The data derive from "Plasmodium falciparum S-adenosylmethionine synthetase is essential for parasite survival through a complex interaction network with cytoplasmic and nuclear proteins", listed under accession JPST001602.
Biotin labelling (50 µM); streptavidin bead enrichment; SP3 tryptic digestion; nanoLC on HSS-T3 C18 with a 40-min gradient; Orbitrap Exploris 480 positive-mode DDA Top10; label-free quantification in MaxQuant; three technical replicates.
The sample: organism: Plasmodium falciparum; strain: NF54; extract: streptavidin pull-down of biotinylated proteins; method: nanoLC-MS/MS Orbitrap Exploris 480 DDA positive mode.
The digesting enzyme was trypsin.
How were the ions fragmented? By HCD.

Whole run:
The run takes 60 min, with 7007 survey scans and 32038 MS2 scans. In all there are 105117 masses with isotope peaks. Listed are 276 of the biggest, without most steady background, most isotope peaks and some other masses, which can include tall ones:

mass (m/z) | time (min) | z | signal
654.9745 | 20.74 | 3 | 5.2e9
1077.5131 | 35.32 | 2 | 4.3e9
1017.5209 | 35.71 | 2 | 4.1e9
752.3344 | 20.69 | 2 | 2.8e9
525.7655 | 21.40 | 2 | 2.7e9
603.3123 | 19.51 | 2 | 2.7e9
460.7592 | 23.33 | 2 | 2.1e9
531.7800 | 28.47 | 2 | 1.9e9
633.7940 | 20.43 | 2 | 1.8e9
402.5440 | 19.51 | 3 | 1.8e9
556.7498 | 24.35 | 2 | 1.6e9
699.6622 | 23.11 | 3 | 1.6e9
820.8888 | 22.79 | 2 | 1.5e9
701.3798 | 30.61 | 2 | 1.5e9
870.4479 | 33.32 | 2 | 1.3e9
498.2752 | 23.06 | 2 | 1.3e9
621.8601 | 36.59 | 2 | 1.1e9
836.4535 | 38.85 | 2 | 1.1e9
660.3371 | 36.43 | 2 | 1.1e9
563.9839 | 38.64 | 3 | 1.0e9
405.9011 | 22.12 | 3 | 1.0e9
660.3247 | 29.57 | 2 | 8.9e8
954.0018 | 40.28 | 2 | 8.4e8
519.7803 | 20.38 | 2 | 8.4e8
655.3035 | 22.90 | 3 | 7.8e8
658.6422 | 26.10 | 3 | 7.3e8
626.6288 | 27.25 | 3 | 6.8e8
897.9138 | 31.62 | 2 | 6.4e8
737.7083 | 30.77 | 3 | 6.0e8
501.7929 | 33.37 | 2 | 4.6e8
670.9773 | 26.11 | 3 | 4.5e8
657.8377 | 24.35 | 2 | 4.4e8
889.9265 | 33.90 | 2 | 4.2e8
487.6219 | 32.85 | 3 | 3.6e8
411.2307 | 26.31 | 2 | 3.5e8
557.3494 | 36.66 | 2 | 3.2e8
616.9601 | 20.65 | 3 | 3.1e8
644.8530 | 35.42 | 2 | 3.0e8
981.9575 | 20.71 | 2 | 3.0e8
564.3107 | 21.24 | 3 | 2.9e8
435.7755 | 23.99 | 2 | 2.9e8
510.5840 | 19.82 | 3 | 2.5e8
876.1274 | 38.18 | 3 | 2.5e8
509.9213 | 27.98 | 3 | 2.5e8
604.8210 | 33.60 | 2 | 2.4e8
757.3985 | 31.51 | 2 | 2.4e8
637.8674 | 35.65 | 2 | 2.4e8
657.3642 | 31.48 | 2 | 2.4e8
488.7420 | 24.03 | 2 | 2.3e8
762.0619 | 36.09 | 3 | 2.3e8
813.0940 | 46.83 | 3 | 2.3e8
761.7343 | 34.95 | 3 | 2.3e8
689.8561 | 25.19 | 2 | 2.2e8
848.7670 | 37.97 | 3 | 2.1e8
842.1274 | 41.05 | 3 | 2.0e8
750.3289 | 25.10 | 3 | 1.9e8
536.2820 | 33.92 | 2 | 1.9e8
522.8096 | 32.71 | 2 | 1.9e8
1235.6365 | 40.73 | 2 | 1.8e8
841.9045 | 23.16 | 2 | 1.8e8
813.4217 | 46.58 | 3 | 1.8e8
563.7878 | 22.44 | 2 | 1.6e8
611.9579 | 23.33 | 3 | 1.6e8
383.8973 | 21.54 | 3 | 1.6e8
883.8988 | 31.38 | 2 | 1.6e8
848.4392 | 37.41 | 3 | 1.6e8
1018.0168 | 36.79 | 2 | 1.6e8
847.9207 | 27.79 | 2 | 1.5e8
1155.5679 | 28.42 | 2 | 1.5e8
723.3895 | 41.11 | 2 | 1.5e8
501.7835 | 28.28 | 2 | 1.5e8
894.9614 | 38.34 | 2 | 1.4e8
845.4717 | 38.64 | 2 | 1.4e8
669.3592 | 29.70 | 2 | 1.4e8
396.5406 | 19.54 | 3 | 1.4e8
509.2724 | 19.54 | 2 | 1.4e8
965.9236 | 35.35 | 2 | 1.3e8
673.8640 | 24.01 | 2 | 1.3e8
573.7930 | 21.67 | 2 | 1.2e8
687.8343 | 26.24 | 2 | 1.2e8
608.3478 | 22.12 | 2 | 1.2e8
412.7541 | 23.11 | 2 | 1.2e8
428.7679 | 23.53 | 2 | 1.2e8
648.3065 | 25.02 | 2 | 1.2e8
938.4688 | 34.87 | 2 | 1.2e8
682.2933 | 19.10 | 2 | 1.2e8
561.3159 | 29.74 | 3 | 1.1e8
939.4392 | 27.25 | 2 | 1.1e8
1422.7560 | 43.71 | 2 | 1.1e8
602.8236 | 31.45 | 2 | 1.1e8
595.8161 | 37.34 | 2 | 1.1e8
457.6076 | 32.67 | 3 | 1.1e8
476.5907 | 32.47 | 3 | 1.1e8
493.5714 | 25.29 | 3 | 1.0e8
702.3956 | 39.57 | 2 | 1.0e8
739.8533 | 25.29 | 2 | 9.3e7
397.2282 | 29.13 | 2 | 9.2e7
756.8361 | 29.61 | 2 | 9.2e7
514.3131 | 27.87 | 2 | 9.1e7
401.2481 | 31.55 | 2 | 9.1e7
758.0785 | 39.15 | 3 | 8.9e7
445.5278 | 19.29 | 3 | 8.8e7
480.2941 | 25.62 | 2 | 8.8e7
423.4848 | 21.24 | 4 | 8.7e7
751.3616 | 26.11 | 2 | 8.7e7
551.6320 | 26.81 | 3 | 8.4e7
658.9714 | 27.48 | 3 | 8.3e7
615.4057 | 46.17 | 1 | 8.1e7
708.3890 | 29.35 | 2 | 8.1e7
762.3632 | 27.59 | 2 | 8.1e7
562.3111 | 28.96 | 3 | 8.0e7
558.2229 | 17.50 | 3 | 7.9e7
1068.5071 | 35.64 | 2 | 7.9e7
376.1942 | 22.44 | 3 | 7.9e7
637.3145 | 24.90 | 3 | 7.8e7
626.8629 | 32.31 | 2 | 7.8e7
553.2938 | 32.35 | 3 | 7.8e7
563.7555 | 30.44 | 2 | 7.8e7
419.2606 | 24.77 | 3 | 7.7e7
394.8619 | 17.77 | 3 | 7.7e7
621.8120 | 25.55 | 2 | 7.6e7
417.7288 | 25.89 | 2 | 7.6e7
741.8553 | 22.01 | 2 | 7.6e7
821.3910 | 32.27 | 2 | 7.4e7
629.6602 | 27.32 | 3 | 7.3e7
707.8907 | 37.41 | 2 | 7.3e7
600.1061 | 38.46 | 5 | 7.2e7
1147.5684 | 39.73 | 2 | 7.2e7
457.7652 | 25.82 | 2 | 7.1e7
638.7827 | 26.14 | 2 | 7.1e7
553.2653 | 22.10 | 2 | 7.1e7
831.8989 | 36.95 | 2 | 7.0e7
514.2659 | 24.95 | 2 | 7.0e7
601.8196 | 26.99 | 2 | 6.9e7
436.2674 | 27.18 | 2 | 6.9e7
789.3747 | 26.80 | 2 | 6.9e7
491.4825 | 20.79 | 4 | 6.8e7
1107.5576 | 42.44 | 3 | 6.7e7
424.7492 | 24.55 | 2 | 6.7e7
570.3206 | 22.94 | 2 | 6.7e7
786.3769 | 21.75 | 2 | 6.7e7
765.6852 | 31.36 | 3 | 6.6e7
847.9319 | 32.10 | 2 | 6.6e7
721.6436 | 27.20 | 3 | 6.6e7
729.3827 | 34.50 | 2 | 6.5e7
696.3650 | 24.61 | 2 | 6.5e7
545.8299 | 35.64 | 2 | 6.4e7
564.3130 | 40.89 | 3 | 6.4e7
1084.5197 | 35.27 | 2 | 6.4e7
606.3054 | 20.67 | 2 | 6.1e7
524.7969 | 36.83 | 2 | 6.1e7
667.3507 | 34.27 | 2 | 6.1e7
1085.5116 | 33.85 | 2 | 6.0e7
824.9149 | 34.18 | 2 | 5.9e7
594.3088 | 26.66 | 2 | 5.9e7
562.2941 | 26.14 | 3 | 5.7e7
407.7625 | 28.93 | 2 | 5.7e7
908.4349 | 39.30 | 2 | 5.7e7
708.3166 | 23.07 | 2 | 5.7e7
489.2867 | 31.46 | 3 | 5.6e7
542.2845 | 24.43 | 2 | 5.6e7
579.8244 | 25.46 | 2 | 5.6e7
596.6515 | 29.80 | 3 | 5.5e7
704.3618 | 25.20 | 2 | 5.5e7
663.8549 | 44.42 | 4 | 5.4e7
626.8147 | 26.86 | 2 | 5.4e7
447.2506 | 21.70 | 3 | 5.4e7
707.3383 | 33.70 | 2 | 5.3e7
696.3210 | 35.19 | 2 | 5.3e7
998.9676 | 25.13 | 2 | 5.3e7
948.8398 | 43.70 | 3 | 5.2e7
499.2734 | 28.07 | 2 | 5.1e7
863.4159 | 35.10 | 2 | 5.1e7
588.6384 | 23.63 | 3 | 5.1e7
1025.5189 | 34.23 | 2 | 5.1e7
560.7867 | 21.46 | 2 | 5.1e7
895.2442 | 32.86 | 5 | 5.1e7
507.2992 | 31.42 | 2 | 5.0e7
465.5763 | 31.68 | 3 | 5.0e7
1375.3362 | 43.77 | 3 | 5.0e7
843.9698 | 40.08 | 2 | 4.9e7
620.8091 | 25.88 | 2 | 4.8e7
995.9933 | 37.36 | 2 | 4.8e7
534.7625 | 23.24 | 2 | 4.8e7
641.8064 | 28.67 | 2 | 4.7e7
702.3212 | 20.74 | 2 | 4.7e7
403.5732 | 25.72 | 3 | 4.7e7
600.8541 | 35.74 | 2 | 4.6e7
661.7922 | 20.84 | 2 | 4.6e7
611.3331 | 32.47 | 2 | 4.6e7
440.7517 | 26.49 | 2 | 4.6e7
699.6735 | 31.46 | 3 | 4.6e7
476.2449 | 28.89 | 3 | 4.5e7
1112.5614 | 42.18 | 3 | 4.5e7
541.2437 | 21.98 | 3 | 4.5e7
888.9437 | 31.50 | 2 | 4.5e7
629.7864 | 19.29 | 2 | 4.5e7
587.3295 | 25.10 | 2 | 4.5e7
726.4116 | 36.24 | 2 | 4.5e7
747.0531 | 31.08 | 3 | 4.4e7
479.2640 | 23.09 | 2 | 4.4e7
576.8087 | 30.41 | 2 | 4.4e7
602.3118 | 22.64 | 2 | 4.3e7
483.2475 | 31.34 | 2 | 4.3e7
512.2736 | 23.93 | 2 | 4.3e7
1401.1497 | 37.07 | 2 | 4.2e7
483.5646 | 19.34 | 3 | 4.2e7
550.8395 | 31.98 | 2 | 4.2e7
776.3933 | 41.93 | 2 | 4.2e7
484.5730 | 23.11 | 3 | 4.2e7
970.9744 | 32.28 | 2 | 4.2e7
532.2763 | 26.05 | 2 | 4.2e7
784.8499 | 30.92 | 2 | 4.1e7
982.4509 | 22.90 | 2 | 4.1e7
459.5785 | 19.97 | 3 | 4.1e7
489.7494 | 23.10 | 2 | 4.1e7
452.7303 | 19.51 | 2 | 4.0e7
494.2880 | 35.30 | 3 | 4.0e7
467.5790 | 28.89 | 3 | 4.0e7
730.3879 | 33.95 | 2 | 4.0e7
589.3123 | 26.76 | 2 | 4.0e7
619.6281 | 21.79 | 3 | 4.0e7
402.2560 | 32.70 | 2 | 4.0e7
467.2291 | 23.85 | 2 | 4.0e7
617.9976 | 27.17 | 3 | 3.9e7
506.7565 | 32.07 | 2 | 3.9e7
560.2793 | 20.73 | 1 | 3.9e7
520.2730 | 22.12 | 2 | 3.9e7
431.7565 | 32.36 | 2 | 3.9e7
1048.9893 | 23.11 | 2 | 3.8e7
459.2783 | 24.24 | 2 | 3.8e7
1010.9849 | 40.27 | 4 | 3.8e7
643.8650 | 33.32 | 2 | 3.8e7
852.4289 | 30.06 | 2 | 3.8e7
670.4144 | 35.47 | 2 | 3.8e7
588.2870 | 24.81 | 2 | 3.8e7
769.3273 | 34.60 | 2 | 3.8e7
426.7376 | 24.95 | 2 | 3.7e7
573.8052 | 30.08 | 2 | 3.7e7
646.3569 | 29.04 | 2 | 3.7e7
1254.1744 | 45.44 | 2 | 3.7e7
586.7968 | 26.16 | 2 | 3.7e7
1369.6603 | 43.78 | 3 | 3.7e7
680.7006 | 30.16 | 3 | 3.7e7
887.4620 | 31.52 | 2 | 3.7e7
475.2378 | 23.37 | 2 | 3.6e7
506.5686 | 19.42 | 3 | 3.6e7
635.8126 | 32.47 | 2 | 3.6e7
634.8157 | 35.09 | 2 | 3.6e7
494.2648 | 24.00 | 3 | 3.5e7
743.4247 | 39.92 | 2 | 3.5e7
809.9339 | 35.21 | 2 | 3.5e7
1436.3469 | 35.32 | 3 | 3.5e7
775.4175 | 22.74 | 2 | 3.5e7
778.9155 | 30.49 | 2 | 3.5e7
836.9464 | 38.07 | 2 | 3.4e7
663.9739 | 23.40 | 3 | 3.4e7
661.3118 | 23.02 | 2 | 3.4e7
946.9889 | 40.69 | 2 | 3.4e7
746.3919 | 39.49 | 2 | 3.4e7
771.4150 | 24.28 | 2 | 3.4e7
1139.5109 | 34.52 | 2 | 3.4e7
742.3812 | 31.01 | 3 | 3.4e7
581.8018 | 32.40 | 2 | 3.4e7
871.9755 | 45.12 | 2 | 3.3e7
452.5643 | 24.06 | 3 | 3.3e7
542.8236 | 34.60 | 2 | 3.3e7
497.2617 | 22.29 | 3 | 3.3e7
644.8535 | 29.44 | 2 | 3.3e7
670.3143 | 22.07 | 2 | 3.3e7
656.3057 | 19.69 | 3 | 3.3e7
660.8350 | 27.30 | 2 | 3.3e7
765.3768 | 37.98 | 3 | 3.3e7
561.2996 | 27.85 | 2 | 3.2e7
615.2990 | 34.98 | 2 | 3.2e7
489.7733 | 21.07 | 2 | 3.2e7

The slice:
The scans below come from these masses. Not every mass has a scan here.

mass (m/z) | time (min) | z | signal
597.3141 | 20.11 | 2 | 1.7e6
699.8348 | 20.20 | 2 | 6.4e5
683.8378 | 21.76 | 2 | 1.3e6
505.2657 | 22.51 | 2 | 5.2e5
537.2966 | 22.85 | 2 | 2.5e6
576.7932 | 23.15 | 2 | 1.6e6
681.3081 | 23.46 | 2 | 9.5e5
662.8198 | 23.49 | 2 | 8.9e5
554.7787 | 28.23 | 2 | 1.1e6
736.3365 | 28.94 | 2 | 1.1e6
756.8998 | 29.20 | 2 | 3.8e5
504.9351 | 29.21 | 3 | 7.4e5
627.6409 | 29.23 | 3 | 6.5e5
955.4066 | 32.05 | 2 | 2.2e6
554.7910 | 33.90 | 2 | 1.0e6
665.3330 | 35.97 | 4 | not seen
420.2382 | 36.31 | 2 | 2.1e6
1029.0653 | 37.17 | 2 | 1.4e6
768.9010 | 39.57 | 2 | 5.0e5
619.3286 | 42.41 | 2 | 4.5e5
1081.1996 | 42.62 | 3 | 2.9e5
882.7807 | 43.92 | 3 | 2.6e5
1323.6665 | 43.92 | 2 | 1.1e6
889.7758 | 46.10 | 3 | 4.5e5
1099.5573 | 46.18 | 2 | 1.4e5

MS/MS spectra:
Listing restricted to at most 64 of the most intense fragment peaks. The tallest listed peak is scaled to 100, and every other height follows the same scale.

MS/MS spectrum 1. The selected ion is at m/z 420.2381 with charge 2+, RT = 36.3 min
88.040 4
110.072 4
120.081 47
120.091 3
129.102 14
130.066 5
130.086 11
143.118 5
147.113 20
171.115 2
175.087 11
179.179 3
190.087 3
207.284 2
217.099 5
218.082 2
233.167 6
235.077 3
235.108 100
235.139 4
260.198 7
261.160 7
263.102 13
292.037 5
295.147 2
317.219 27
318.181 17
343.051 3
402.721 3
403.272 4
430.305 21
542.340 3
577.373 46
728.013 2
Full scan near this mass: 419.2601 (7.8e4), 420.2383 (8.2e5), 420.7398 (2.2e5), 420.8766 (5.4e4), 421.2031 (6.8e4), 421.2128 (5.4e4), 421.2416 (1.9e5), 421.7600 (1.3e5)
First choice: DFFLGLK
Estimated probability: 99%
Marked peaks:
88.040	a_1
120.081	immonium F
129.102	y_1-18
130.086	y_1-17
143.118	LG-28 internal
147.113	y_1
171.115	LG internal
233.167	FL-28 internal
235.108	a_2
260.198	y_2
261.160	FL internal
263.102	b_2
295.147	FF internal
317.219	y_3
318.181	FLG internal
430.305	y_4
577.373	y_5

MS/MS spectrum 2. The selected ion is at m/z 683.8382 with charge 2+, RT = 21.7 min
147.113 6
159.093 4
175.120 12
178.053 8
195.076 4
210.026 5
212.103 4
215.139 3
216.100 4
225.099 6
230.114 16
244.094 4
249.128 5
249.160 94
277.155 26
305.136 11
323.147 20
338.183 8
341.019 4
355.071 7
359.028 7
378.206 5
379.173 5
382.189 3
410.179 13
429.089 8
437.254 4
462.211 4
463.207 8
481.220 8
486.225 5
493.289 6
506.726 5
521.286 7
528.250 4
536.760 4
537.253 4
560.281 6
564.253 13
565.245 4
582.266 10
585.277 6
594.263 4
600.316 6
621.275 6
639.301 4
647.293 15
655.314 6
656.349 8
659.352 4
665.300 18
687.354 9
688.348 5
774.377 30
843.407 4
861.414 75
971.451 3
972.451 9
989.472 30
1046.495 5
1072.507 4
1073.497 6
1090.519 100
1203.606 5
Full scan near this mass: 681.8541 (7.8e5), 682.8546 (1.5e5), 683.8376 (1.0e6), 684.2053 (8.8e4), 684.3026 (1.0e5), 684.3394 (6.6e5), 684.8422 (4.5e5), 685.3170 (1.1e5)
First choice: YITQSSSYVYR
Estimated probability: 99%
Marked peaks:
175.120	y_1
212.103	TQ-18 internal
215.139	IT internal
216.100	QS internal
230.114	TQ internal
249.160	a_2
277.155	b_2
338.183	y_2
378.206	b_3
437.254	y_3
536.760	y_9-18(2+)
537.253	y_9-17(2+)
600.316	y_4
687.354	y_5
774.377	y_6
843.407	y_7-18
861.414	y_7
972.451	y_8-17
989.472	y_8
1072.507	y_9-18
1073.497	y_9-17
1090.519	y_9
1203.606	y_10

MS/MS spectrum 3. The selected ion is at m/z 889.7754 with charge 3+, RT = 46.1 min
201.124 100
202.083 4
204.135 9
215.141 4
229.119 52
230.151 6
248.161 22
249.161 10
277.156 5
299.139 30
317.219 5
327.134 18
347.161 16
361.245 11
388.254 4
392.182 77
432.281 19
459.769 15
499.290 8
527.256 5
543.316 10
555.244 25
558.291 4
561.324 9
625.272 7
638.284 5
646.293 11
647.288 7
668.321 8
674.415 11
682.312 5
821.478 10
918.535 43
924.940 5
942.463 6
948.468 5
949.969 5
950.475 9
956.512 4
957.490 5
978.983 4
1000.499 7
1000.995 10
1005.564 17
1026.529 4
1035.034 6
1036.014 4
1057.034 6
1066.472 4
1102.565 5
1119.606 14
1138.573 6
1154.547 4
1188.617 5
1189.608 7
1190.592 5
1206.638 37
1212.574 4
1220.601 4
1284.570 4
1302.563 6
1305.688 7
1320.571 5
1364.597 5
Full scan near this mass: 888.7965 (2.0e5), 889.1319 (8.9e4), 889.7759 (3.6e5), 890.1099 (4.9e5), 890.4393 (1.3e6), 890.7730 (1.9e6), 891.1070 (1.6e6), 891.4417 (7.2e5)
First choice: DIYYITGESINAVSNSPFLEALTK plus a sodium ion in place of a proton (+21.982 Da), site not determined
Estimated probability: 90%
Marked peaks:
201.124	a_2
202.083	SN internal
215.141	IT internal
229.119	b_2
230.151	y_2-18
248.161	y_2
249.161	IY-28 internal
277.156	IY internal
299.139	YY-28 internal
327.134	YY internal
361.245	y_3
392.182	b_3
432.281	y_4
459.769	y_8(2+)
543.316	y_5-18
555.244	b_4
558.291	PFLEA internal
561.324	y_5
668.321	b_5
674.415	y_6
821.478	y_7
918.535	y_8
949.969	y_18(2+)
950.475	y_18(2+) 13C
1000.499	y_19(2+)
1000.995	y_19(2+) 13C
1005.564	y_9
1057.034	y_20(2+)
1102.565	y_10-17
1119.606	y_10
1138.573	y_21(2+)
1188.617	y_11-18
1189.608	y_11-17
1206.638	y_11
1305.688	y_12

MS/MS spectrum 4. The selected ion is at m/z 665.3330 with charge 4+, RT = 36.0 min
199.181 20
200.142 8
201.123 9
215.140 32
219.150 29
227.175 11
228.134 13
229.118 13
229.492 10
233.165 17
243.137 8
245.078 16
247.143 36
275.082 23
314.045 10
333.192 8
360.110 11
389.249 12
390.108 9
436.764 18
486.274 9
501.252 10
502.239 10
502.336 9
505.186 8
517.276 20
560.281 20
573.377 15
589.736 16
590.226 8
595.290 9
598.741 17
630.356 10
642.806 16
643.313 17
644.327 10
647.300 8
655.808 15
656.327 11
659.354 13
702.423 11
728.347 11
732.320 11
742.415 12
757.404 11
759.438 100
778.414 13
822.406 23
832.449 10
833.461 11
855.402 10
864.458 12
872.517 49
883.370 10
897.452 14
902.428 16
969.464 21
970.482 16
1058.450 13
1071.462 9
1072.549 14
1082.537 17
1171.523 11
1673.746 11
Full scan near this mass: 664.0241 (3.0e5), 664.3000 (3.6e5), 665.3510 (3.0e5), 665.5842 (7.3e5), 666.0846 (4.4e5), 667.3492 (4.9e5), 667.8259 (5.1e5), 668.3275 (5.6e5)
First choice: NC(cam)DILIHEATFDDELLGEAINKK
Estimated probability: 90%
Marked peaks:
275.082	b_2
389.249	y_3
390.108	b_3
436.764	y_8(2+)
502.336	y_4
573.377	y_5
702.423	y_6
742.415	y_7-17
759.438	y_7
872.517	y_8

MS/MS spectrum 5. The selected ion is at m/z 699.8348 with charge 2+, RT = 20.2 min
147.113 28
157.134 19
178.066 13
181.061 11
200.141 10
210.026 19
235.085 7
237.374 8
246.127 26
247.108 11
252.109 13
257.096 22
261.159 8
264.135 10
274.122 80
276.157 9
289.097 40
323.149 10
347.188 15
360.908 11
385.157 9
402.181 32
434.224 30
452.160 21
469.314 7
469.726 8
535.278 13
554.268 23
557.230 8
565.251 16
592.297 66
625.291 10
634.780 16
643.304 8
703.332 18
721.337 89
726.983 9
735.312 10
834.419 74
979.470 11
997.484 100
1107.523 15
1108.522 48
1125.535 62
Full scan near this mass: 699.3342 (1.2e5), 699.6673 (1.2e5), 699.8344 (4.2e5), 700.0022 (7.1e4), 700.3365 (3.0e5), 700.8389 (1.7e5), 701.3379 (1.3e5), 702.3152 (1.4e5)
First choice: LC(cam)QYIEGTSAEK
Estimated probability: 99%
Marked peaks:
147.113	y_1
246.127	a_2
274.122	b_2
276.157	y_2
289.097	C(cam)Q internal
347.188	y_3
385.157	b_3-17
402.181	b_3
434.224	y_4
452.160	C(cam)QY internal
535.278	y_5
554.268	y_10-18(2+)
565.251	b_4
592.297	y_6
634.780	y_11-17(2+)
703.332	y_7-18
721.337	y_7
834.419	y_8
979.470	y_9-18
997.484	y_9
1107.523	y_10-18
1108.522	y_10-17
1125.535	y_10

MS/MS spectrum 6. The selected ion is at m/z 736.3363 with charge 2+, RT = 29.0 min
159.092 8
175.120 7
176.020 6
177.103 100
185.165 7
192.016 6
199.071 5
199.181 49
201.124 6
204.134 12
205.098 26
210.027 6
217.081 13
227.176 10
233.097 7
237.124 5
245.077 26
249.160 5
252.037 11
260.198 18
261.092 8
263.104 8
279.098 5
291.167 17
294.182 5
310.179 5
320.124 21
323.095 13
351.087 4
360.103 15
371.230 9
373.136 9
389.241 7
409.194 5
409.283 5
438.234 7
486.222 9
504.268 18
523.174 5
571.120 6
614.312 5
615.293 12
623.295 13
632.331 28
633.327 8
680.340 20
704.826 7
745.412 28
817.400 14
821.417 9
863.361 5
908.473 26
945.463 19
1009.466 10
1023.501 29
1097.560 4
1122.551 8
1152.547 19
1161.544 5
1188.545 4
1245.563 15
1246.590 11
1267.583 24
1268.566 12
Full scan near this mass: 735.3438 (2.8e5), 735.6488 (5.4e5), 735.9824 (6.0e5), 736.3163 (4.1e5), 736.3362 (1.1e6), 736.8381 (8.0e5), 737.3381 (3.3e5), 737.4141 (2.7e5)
First choice: GFDEDYIQDEIK
Estimated probability: 99%
Marked peaks:
177.103	a_2
205.098	b_2
217.081	DE-28 internal
245.077	DE internal
260.198	y_2
263.104	FD internal
279.098	DY internal
320.124	b_3
360.103	DED internal
371.230	y_3-18
373.136	QDE internal
389.241	y_3
486.222	IQDE internal
504.268	y_4
614.312	y_5-18
632.331	y_5
745.412	y_6
908.473	y_7
1023.501	y_8
1152.547	y_9
1267.583	y_10

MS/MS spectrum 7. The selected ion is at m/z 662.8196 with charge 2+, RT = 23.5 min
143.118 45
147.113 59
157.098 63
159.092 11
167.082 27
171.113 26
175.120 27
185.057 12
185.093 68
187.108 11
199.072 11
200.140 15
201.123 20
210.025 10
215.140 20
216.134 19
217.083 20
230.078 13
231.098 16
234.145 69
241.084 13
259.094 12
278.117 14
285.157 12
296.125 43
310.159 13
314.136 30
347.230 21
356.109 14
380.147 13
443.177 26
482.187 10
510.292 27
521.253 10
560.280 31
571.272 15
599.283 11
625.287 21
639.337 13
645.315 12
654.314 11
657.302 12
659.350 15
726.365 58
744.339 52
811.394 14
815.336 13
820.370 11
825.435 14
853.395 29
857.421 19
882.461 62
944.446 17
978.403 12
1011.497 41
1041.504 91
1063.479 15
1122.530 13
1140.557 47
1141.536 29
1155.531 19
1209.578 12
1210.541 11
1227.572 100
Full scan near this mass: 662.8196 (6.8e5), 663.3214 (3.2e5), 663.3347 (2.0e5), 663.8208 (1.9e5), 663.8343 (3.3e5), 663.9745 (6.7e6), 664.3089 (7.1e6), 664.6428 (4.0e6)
First choice: PSEEGVSEYLSK
Estimated probability: 99%
Marked peaks:
147.113	y_1
157.098	a_2
167.082	b_2-18
185.093	b_2
187.108	VS internal
199.072	SE-18 internal
201.123	LS internal
216.134	y_2-18
217.083	SE internal
231.098	EE-28 internal
234.145	y_2
241.084	EE-18 internal
259.094	EE internal
296.125	b_3-18
314.136	b_3
347.230	y_3
380.147	SEY internal
443.177	b_4
482.187	b_5-18
510.292	y_4
639.337	y_5
654.314	parent-17(2+)
726.365	y_6
815.336	b_8
825.435	y_7
882.461	y_8
978.403	b_9
1011.497	y_9
1122.530	y_10-18
1140.557	y_10
1209.578	y_11-18
1210.541	y_11-17
1227.572	y_11

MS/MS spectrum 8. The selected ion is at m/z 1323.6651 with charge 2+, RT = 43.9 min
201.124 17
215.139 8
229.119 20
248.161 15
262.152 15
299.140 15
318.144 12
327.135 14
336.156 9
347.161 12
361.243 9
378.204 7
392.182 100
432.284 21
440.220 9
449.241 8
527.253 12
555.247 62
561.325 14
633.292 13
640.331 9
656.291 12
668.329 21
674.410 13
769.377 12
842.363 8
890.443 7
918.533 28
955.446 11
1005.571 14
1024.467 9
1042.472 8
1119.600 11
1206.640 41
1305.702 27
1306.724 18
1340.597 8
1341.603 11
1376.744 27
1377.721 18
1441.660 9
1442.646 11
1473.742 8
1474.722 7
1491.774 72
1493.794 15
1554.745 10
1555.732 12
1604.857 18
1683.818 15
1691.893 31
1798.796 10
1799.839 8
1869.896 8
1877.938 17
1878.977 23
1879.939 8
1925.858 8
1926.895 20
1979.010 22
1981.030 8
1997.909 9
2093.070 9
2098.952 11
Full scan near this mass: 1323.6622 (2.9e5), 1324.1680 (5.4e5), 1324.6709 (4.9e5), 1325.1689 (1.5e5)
Against scan 3, the neutral mass is about 20.99 Da lighter. Recurring here: that scan's y_4, y_5, y_6, y_8, y_9, y_10, y_11 and y_12.
First choice: DIYYITGESIN(deam)AVSNSPFLEALTK
Estimated probability: 98%
Marked peaks:
201.124	a_2
215.139	IT internal
229.119	b_2
248.161	y_2
299.140	YY-28 internal
327.135	YY internal
361.243	y_3
378.204	YIT internal
392.182	b_3
432.284	y_4
440.220	IYY internal
527.253	a_4
555.247	b_4
561.325	y_5
640.331	a_5
668.329	b_5
674.410	y_6
769.377	b_6
918.533	y_8
955.446	b_8
1005.571	y_9
1024.467	b_9-18
1042.472	b_9
1119.600	y_10
1206.640	y_11
1305.702	y_12
1376.744	y_13
1491.774	y_14
1604.857	y_15
1691.893	y_16
1877.938	y_18
1979.010	y_19

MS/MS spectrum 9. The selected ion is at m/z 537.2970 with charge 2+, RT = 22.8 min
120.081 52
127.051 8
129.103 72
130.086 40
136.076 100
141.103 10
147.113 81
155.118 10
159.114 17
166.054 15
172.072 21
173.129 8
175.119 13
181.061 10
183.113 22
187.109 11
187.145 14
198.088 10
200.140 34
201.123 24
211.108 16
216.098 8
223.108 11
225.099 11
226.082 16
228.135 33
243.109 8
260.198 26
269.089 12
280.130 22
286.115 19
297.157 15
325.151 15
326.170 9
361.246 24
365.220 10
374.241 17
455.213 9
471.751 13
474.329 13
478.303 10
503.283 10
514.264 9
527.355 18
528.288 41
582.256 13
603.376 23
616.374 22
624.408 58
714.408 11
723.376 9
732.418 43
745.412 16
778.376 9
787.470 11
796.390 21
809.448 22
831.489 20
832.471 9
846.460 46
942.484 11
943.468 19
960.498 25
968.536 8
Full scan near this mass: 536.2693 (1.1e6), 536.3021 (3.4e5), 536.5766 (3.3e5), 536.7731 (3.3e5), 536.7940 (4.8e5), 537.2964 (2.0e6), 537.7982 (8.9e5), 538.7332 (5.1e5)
First choice: INTELENIK
Estimated probability: 99%
Marked peaks:
129.103	y_1-18
130.086	y_1-17
147.113	y_1
200.140	a_2
211.108	b_2-17
228.135	b_2
260.198	y_2
374.241	y_3
471.751	y_8-18(2+)
503.283	y_4
528.288	parent-18(2+)
616.374	y_5
745.412	y_6
796.390	b_7-18
846.460	y_7
942.484	y_8-18
943.468	y_8-17
960.498	y_8
Looks chimeric with: QNVEEITIK/2 at m/z 537.30, with b_2 243.109, y_3 361.246, y_4 474.329, y_5 603.376, y_6 732.418, y_7 831.489

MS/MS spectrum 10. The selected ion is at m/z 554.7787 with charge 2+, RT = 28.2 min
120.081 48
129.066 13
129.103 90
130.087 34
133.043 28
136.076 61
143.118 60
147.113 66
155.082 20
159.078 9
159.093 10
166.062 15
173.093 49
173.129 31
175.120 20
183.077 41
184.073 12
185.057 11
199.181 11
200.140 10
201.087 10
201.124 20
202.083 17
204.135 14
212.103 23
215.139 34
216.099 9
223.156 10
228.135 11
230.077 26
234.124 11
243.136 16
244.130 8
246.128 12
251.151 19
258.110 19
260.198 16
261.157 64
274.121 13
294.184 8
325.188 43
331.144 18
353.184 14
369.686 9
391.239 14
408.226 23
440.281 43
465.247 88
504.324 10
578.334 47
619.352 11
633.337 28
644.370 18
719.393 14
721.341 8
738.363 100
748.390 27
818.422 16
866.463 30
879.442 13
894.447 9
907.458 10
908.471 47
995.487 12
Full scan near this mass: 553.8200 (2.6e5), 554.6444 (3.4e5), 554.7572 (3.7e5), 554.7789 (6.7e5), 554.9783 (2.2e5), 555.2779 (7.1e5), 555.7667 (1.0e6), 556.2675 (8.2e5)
First choice: EAGIC(cam)IGFGGK
Estimated probability: 99%
Marked peaks:
120.081	immonium F
129.066	AG internal
129.103	y_1-18
130.087	y_1-17
133.043	immonium C(cam)
147.113	y_1
173.093	a_2
183.077	b_2-18
201.087	b_2
204.135	y_2
244.130	y_3-17
246.128	IC(cam)-28 internal
258.110	b_3
261.157	y_3
274.121	IC(cam) internal
331.144	GIC(cam) internal
353.184	b_4-18
369.686	y_7(2+)
408.226	y_4
465.247	y_5
578.334	y_6
721.341	y_7-17
738.363	y_7
908.471	y_9

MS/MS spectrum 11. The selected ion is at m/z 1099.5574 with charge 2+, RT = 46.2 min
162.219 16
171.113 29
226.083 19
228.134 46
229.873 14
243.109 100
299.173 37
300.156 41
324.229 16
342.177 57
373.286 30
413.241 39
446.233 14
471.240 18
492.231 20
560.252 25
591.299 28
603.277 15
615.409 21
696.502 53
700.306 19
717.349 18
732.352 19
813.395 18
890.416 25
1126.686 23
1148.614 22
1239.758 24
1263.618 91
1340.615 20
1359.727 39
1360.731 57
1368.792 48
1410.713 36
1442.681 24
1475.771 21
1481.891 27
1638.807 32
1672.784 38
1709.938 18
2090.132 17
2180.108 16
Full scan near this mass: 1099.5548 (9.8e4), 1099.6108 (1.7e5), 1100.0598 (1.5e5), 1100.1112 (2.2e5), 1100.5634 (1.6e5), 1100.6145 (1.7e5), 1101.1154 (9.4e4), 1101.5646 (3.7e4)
First choice: GIELIDFFPSNNFIVEDTK
Estimated probability: 90%
Marked peaks:
171.113	b_2
300.156	b_3
413.241	b_4
492.231	y_4
591.299	y_5
1263.618	y_11
1672.784	y_14

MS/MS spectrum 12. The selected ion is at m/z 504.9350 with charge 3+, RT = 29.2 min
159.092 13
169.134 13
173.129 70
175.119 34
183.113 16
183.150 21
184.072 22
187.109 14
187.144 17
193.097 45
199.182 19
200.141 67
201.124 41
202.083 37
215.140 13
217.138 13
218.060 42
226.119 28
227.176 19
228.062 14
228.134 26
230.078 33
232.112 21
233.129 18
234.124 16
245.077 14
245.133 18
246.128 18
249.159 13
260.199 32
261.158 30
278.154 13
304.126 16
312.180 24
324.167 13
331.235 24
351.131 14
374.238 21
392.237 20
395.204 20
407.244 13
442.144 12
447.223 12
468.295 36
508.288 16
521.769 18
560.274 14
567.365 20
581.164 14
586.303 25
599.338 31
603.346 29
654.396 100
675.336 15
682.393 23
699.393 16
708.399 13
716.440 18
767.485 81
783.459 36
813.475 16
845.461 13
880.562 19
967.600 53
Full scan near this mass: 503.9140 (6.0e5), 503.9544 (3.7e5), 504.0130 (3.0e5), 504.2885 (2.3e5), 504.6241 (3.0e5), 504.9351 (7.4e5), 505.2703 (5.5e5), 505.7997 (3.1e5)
First choice: NDGC(cam)VSLLSVHALK
Estimated probability: 99%
Marked peaks:
202.083	a_2
230.078	b_2
260.199	y_2
324.167	SVH internal
331.235	y_3
395.204	SVHA internal
468.295	y_4
567.365	y_5
654.396	y_6
675.336	b_13-17(2+)
767.485	y_7
880.562	y_8
967.600	y_9

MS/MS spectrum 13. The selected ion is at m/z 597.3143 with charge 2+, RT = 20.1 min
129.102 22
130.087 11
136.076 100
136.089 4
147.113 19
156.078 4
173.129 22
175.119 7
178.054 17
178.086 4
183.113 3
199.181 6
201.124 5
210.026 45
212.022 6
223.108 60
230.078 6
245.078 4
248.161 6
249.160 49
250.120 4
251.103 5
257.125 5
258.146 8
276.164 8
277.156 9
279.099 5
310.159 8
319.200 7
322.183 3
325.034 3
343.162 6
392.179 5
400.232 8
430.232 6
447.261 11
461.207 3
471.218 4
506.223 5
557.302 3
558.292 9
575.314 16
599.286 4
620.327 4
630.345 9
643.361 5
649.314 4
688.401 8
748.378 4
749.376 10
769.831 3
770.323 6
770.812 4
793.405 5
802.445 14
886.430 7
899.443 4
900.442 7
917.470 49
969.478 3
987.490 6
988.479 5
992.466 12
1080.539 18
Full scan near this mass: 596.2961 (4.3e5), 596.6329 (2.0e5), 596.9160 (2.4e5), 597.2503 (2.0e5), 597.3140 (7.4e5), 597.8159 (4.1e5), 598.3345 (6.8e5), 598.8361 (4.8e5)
First choice: LYDNIQQATK
Estimated probability: 99%
Marked peaks:
129.102	y_1-18
130.087	y_1-17
136.076	immonium Y
147.113	y_1
230.078	DN internal
248.161	y_2
249.160	a_2
251.103	YD-28 internal
257.125	QQ internal
277.156	b_2
279.099	YD internal
319.200	y_3
343.162	DNI internal
392.179	b_3
430.232	y_4-17
447.261	y_4
471.218	DNIQ internal
506.223	b_4
557.302	y_5-18
558.292	y_5-17
575.314	y_5
688.401	y_6
802.445	y_7
900.442	y_8-17
917.470	y_8
1080.539	y_9

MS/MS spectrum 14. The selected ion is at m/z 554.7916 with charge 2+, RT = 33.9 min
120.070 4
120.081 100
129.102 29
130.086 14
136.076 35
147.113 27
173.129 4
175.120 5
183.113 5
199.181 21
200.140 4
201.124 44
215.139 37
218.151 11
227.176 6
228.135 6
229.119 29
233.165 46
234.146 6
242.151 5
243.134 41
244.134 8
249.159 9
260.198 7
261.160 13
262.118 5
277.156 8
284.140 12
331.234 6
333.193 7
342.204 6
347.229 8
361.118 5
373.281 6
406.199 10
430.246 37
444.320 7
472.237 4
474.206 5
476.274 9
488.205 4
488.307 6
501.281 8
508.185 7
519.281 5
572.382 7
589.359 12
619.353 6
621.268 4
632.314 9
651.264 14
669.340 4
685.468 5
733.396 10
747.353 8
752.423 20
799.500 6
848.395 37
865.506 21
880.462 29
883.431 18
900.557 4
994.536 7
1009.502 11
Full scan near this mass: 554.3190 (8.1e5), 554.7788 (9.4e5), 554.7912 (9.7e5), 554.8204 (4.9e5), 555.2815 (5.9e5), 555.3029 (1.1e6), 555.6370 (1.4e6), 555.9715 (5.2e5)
First choice: VEFNMDLIK
Estimated probability: 99%
Marked peaks:
120.081	immonium F
129.102	y_1-18
130.086	y_1-17
147.113	y_1
201.124	a_2
229.119	b_2
260.198	y_2
342.204	DLI internal
361.118	NMD internal
373.281	y_3
474.206	NMDL internal
488.307	y_4
508.185	FNMD internal
619.353	y_5
621.268	b_5
733.396	y_6
880.462	y_7
1009.502	y_8
Looks chimeric with: FLTDMAPWK/2 at m/z 554.78, with b_2 261.160, y_2 333.193, y_3 430.246, y_4 501.281, y_6 747.353, y_7 848.395

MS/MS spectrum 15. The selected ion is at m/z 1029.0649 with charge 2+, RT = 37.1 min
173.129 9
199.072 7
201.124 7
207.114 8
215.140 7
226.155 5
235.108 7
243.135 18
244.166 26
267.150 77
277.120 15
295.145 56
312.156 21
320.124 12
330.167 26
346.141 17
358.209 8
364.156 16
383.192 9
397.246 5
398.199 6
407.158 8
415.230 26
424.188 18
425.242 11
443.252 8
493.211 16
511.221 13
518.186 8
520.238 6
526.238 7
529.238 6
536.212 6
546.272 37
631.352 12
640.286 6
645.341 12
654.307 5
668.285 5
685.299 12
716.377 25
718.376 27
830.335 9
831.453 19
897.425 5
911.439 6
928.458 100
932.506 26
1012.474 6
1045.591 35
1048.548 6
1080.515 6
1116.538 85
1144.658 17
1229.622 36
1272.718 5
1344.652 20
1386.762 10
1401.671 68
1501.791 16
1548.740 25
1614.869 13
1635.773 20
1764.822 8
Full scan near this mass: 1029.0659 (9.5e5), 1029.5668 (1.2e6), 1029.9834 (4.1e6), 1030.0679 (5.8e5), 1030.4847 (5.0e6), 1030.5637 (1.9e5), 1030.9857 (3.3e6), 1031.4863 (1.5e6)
First choice: IESILDNQVLTLSGGELQK
Estimated probability: 99%
Marked peaks:
215.140	a_2
243.135	b_2
312.156	b_3-18
330.167	b_3
425.242	b_4-18
443.252	b_4
718.376	y_7
831.453	y_8
932.506	y_9
1045.591	y_10
1144.658	y_11
1272.718	y_12
1386.762	y_13
1501.791	y_14
1614.869	y_15

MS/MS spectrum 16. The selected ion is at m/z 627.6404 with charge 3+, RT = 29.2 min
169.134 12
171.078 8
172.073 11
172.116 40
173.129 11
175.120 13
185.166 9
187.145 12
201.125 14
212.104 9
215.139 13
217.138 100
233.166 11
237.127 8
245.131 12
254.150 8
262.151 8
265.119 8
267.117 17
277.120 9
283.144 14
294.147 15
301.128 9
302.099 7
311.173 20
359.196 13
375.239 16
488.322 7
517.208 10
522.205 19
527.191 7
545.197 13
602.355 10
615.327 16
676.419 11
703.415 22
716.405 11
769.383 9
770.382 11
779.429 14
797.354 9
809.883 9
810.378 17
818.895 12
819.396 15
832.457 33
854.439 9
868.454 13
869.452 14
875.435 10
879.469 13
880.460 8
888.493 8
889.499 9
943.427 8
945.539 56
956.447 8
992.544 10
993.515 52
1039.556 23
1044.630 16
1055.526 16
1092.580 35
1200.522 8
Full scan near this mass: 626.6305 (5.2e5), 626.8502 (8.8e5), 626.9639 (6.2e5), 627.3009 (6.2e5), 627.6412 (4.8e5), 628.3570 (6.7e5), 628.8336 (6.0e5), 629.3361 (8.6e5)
First choice: MIEDYHVNYNNILSR
Estimated probability: 99%
Marked peaks:
175.120	y_1
217.138	a_2
245.131	b_2
262.151	y_2
375.239	y_3
488.322	y_4
545.197	EDYH internal
602.355	y_5
615.327	y_10(2+)
716.405	y_6
809.883	y_13-18(2+)
810.378	b_13(2+)
818.895	y_13(2+)
819.396	y_13(2+) 13C
875.435	y_14(2+)
879.469	y_7
993.515	y_8
1092.580	y_9

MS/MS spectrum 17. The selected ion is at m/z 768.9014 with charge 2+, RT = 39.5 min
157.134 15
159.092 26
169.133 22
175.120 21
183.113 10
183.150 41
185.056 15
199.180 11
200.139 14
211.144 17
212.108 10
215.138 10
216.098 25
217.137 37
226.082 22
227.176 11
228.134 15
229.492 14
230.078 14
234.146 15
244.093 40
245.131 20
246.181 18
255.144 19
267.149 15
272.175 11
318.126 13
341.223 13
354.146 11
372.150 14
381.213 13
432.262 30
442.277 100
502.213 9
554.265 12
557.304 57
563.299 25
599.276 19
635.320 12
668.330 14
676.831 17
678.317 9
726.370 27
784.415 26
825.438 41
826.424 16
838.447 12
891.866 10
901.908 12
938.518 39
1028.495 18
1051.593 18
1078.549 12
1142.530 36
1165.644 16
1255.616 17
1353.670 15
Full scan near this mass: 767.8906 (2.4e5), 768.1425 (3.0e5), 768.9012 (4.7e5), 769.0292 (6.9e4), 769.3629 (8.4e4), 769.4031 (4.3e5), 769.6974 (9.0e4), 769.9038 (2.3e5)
First choice: NEQNLIVYMWVK
Estimated probability: 99%
Marked peaks:
159.092	immonium W
216.098	a_2
226.082	b_2-18
244.093	b_2
246.181	y_2
354.146	b_3-18
372.150	b_3
432.262	y_3
563.299	y_4
599.276	b_5
726.370	y_5
825.438	y_6
938.518	y_7
1051.593	y_8
1165.644	y_9

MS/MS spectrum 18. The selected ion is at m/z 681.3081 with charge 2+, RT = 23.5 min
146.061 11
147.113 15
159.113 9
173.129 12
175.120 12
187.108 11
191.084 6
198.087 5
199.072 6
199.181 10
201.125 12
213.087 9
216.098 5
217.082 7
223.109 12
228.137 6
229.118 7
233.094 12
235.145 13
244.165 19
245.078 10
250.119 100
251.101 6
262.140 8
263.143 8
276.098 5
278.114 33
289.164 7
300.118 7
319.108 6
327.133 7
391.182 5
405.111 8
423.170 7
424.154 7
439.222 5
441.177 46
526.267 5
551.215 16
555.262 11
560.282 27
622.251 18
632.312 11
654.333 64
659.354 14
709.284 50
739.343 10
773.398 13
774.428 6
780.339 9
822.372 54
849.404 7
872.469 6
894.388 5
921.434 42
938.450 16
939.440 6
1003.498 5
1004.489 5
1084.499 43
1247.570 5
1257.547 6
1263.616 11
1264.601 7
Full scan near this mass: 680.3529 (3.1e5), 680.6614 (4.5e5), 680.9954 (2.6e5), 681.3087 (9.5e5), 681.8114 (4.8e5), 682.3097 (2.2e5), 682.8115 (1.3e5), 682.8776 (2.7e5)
First choice: NYYVISAC(cam)EDK
Estimated probability: 99%
Marked peaks:
147.113	y_1
173.129	IS-28 internal
201.125	IS internal
217.082	ED-28 internal
245.078	ED internal
250.119	a_2
262.140	y_2
278.114	b_2
319.108	SAC(cam) internal
327.133	YY internal
391.182	y_3
405.111	C(cam)ED internal
423.170	b_3-18
424.154	b_3-17
441.177	b_3
551.215	y_4
622.251	y_5
709.284	y_6
822.372	y_7
921.434	y_8
1084.499	y_9
1247.570	y_10

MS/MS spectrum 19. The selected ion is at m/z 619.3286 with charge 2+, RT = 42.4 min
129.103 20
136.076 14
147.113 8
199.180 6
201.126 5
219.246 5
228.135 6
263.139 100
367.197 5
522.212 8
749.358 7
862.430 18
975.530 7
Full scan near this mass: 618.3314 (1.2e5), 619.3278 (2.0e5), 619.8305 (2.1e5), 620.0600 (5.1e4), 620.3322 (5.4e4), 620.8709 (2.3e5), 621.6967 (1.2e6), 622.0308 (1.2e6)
First choice: DKDYINILPF
Estimated probability: 85%
Marked peaks:
136.076	immonium Y
228.135	IN internal
263.139	y_2
522.212	b_4
749.358	b_6
862.430	b_7
975.530	b_8

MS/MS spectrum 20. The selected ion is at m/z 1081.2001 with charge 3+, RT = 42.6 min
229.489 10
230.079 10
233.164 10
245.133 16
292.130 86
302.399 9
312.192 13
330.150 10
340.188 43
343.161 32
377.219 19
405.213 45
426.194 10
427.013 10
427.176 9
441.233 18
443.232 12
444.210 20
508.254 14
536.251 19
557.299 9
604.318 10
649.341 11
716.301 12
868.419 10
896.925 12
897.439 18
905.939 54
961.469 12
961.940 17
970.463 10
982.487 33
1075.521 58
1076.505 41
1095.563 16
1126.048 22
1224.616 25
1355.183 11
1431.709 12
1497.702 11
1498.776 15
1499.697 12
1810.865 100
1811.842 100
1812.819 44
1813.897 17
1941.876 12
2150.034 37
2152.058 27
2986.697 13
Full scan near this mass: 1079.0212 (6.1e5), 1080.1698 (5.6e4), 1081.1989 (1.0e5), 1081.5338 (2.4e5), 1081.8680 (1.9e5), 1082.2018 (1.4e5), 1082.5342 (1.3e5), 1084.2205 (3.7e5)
First choice: SGFIMLNDITPLEPSEC(cam)IEINFEETSKK
Estimated probability: 90%
Marked peaks:
230.079	ND internal
245.133	IM internal
292.130	b_3
312.192	ITP internal
340.188	PLE internal
343.161	LND internal
377.219	a_4
405.213	b_4
441.233	TPLE internal
444.210	NDIT internal
536.251	b_5
649.341	b_6
896.925	y_15-18(2+)
905.939	y_15(2+)
961.940	y_16-17(2+)
970.463	y_16(2+)
982.487	y_8
1075.521	y_18(2+)
1095.563	y_9
1126.048	y_19(2+)
1224.616	y_10
1431.709	b_13
1810.865	y_15
2150.034	y_18

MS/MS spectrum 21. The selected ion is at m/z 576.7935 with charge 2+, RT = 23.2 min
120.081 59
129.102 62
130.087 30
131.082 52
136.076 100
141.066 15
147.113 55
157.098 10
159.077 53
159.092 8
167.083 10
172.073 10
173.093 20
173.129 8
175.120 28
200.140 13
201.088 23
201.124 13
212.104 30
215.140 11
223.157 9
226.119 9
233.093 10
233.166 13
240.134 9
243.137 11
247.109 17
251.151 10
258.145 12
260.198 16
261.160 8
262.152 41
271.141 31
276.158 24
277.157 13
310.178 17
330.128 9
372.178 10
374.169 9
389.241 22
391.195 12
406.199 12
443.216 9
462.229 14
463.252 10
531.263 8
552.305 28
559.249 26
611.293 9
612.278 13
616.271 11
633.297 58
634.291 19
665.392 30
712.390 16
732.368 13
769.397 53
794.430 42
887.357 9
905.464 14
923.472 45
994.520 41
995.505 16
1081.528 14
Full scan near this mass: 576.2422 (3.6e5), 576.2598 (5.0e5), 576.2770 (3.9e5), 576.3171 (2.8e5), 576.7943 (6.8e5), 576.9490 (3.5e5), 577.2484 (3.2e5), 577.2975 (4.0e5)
First choice: ASAEELYIEK
Estimated probability: 99%
Marked peaks:
129.102	y_1-18
130.087	y_1-17
131.082	a_2
136.076	immonium Y
141.066	b_2-18
147.113	y_1
159.077	b_2
173.093	AE-28 internal
201.088	AE internal
212.104	b_3-18
215.140	EL-28 internal
243.137	EL internal
258.145	y_2-18
276.158	y_2
277.157	LY internal
330.128	AEE internal
372.178	EEL internal
389.241	y_3
406.199	ELY internal
443.216	AEEL internal
552.305	y_4
665.392	y_5
794.430	y_6
905.464	y_7-18
923.472	y_7
994.520	y_8
1081.528	y_9

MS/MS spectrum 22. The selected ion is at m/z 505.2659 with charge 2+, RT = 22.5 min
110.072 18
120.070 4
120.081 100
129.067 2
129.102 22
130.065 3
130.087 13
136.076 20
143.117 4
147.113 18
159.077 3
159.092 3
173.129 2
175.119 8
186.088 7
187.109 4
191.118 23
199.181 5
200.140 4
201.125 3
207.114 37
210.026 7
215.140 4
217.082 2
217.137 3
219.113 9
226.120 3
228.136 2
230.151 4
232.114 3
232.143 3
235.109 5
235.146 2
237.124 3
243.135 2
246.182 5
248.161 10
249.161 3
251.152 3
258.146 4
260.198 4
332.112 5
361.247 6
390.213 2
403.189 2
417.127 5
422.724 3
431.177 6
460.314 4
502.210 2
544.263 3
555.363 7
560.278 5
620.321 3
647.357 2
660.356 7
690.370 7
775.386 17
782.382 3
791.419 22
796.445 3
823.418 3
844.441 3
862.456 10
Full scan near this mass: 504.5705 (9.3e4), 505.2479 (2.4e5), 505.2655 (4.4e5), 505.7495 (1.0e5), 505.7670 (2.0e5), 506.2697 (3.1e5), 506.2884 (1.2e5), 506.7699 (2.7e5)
First choice: FATDDVITK
Estimated probability: 99%
Marked peaks:
120.081	immonium F
129.102	y_1-18
130.087	y_1-17
147.113	y_1
191.118	a_2
215.140	IT internal
217.082	TD internal
219.113	b_2
230.151	y_2-18
248.161	y_2
332.112	TDD internal
361.247	y_3
422.724	y_8-18(2+)
431.177	TDDV internal
460.314	y_4
690.370	y_6
791.419	y_7
844.441	y_8-18
862.456	y_8

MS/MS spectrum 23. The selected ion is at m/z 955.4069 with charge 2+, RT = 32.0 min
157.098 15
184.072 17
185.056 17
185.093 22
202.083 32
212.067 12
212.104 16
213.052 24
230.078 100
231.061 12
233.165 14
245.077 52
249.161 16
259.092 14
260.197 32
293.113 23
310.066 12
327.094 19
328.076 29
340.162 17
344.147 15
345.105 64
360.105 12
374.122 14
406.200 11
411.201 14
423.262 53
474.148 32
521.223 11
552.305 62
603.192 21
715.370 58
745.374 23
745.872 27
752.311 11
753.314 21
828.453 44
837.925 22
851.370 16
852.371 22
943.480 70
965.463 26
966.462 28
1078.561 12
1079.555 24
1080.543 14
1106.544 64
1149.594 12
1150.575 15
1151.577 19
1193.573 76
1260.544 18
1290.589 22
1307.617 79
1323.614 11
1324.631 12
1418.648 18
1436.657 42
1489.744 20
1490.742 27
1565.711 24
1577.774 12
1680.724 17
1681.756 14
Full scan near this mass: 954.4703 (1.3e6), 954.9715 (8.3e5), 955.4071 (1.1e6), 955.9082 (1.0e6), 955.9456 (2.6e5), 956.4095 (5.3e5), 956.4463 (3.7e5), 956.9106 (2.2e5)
First choice: NDDEENSYDLYEYIK
Estimated probability: 99%
Marked peaks:
202.083	a_2
212.067	b_2-18
213.052	b_2-17
230.078	b_2
231.061	DD internal
245.077	DE internal
259.092	EE internal
260.197	y_2
293.113	YE internal
327.094	b_3-18
328.076	b_3-17
345.105	b_3
360.105	DDE internal
374.122	DEE internal
406.200	LYE internal
423.262	y_3
474.148	b_4
521.223	DLYE internal
552.305	y_4
603.192	b_5
715.370	y_5
828.453	y_6
943.480	y_7
1106.544	y_8
1193.573	y_9
1290.589	y_10-17
1307.617	y_10
1418.648	y_11-18
1436.657	y_11
1565.711	y_12
1680.724	y_13

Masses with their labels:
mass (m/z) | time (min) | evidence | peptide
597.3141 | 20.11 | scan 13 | LYDNIQQATK
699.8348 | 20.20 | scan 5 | LC(cam)QYIEGTSAEK
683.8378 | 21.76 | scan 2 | YITQSSSYVYR
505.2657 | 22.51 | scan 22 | FATDDVITK
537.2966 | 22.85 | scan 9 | INTELENIK
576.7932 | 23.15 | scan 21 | ASAEELYIEK
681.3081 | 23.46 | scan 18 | NYYVISAC(cam)EDK
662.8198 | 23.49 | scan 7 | PSEEGVSEYLSK
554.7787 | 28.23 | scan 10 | EAGIC(cam)IGFGGK
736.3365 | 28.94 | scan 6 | GFDEDYIQDEIK
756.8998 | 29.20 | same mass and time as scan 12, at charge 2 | NDGC(cam)VSLLSVHALK
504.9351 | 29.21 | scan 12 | NDGC(cam)VSLLSVHALK
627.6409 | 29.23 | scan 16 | MIEDYHVNYNNILSR
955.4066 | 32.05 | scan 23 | NDDEENSYDLYEYIK
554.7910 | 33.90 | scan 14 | VEFNMDLIK
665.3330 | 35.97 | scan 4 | NC(cam)DILIHEATFDDELLGEAINKK
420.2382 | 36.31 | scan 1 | DFFLGLK
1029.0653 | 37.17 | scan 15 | IESILDNQVLTLSGGELQK
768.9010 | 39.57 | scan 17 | NEQNLIVYMWVK
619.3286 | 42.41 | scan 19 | DKDYINILPF
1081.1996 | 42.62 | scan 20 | SGFIMLNDITPLEPSEC(cam)IEINFEETSKK
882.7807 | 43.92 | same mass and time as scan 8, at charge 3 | DIYYITGESIN(deam)AVSNSPFLEALTK
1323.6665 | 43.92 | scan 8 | DIYYITGESIN(deam)AVSNSPFLEALTK
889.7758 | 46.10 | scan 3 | DIYYITGESINAVSNSPFLEALTK, carrying a sodium ion in place of a proton (+21.982 Da) at an undetermined site
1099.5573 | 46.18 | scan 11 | GIELIDFFPSNNFIVEDTK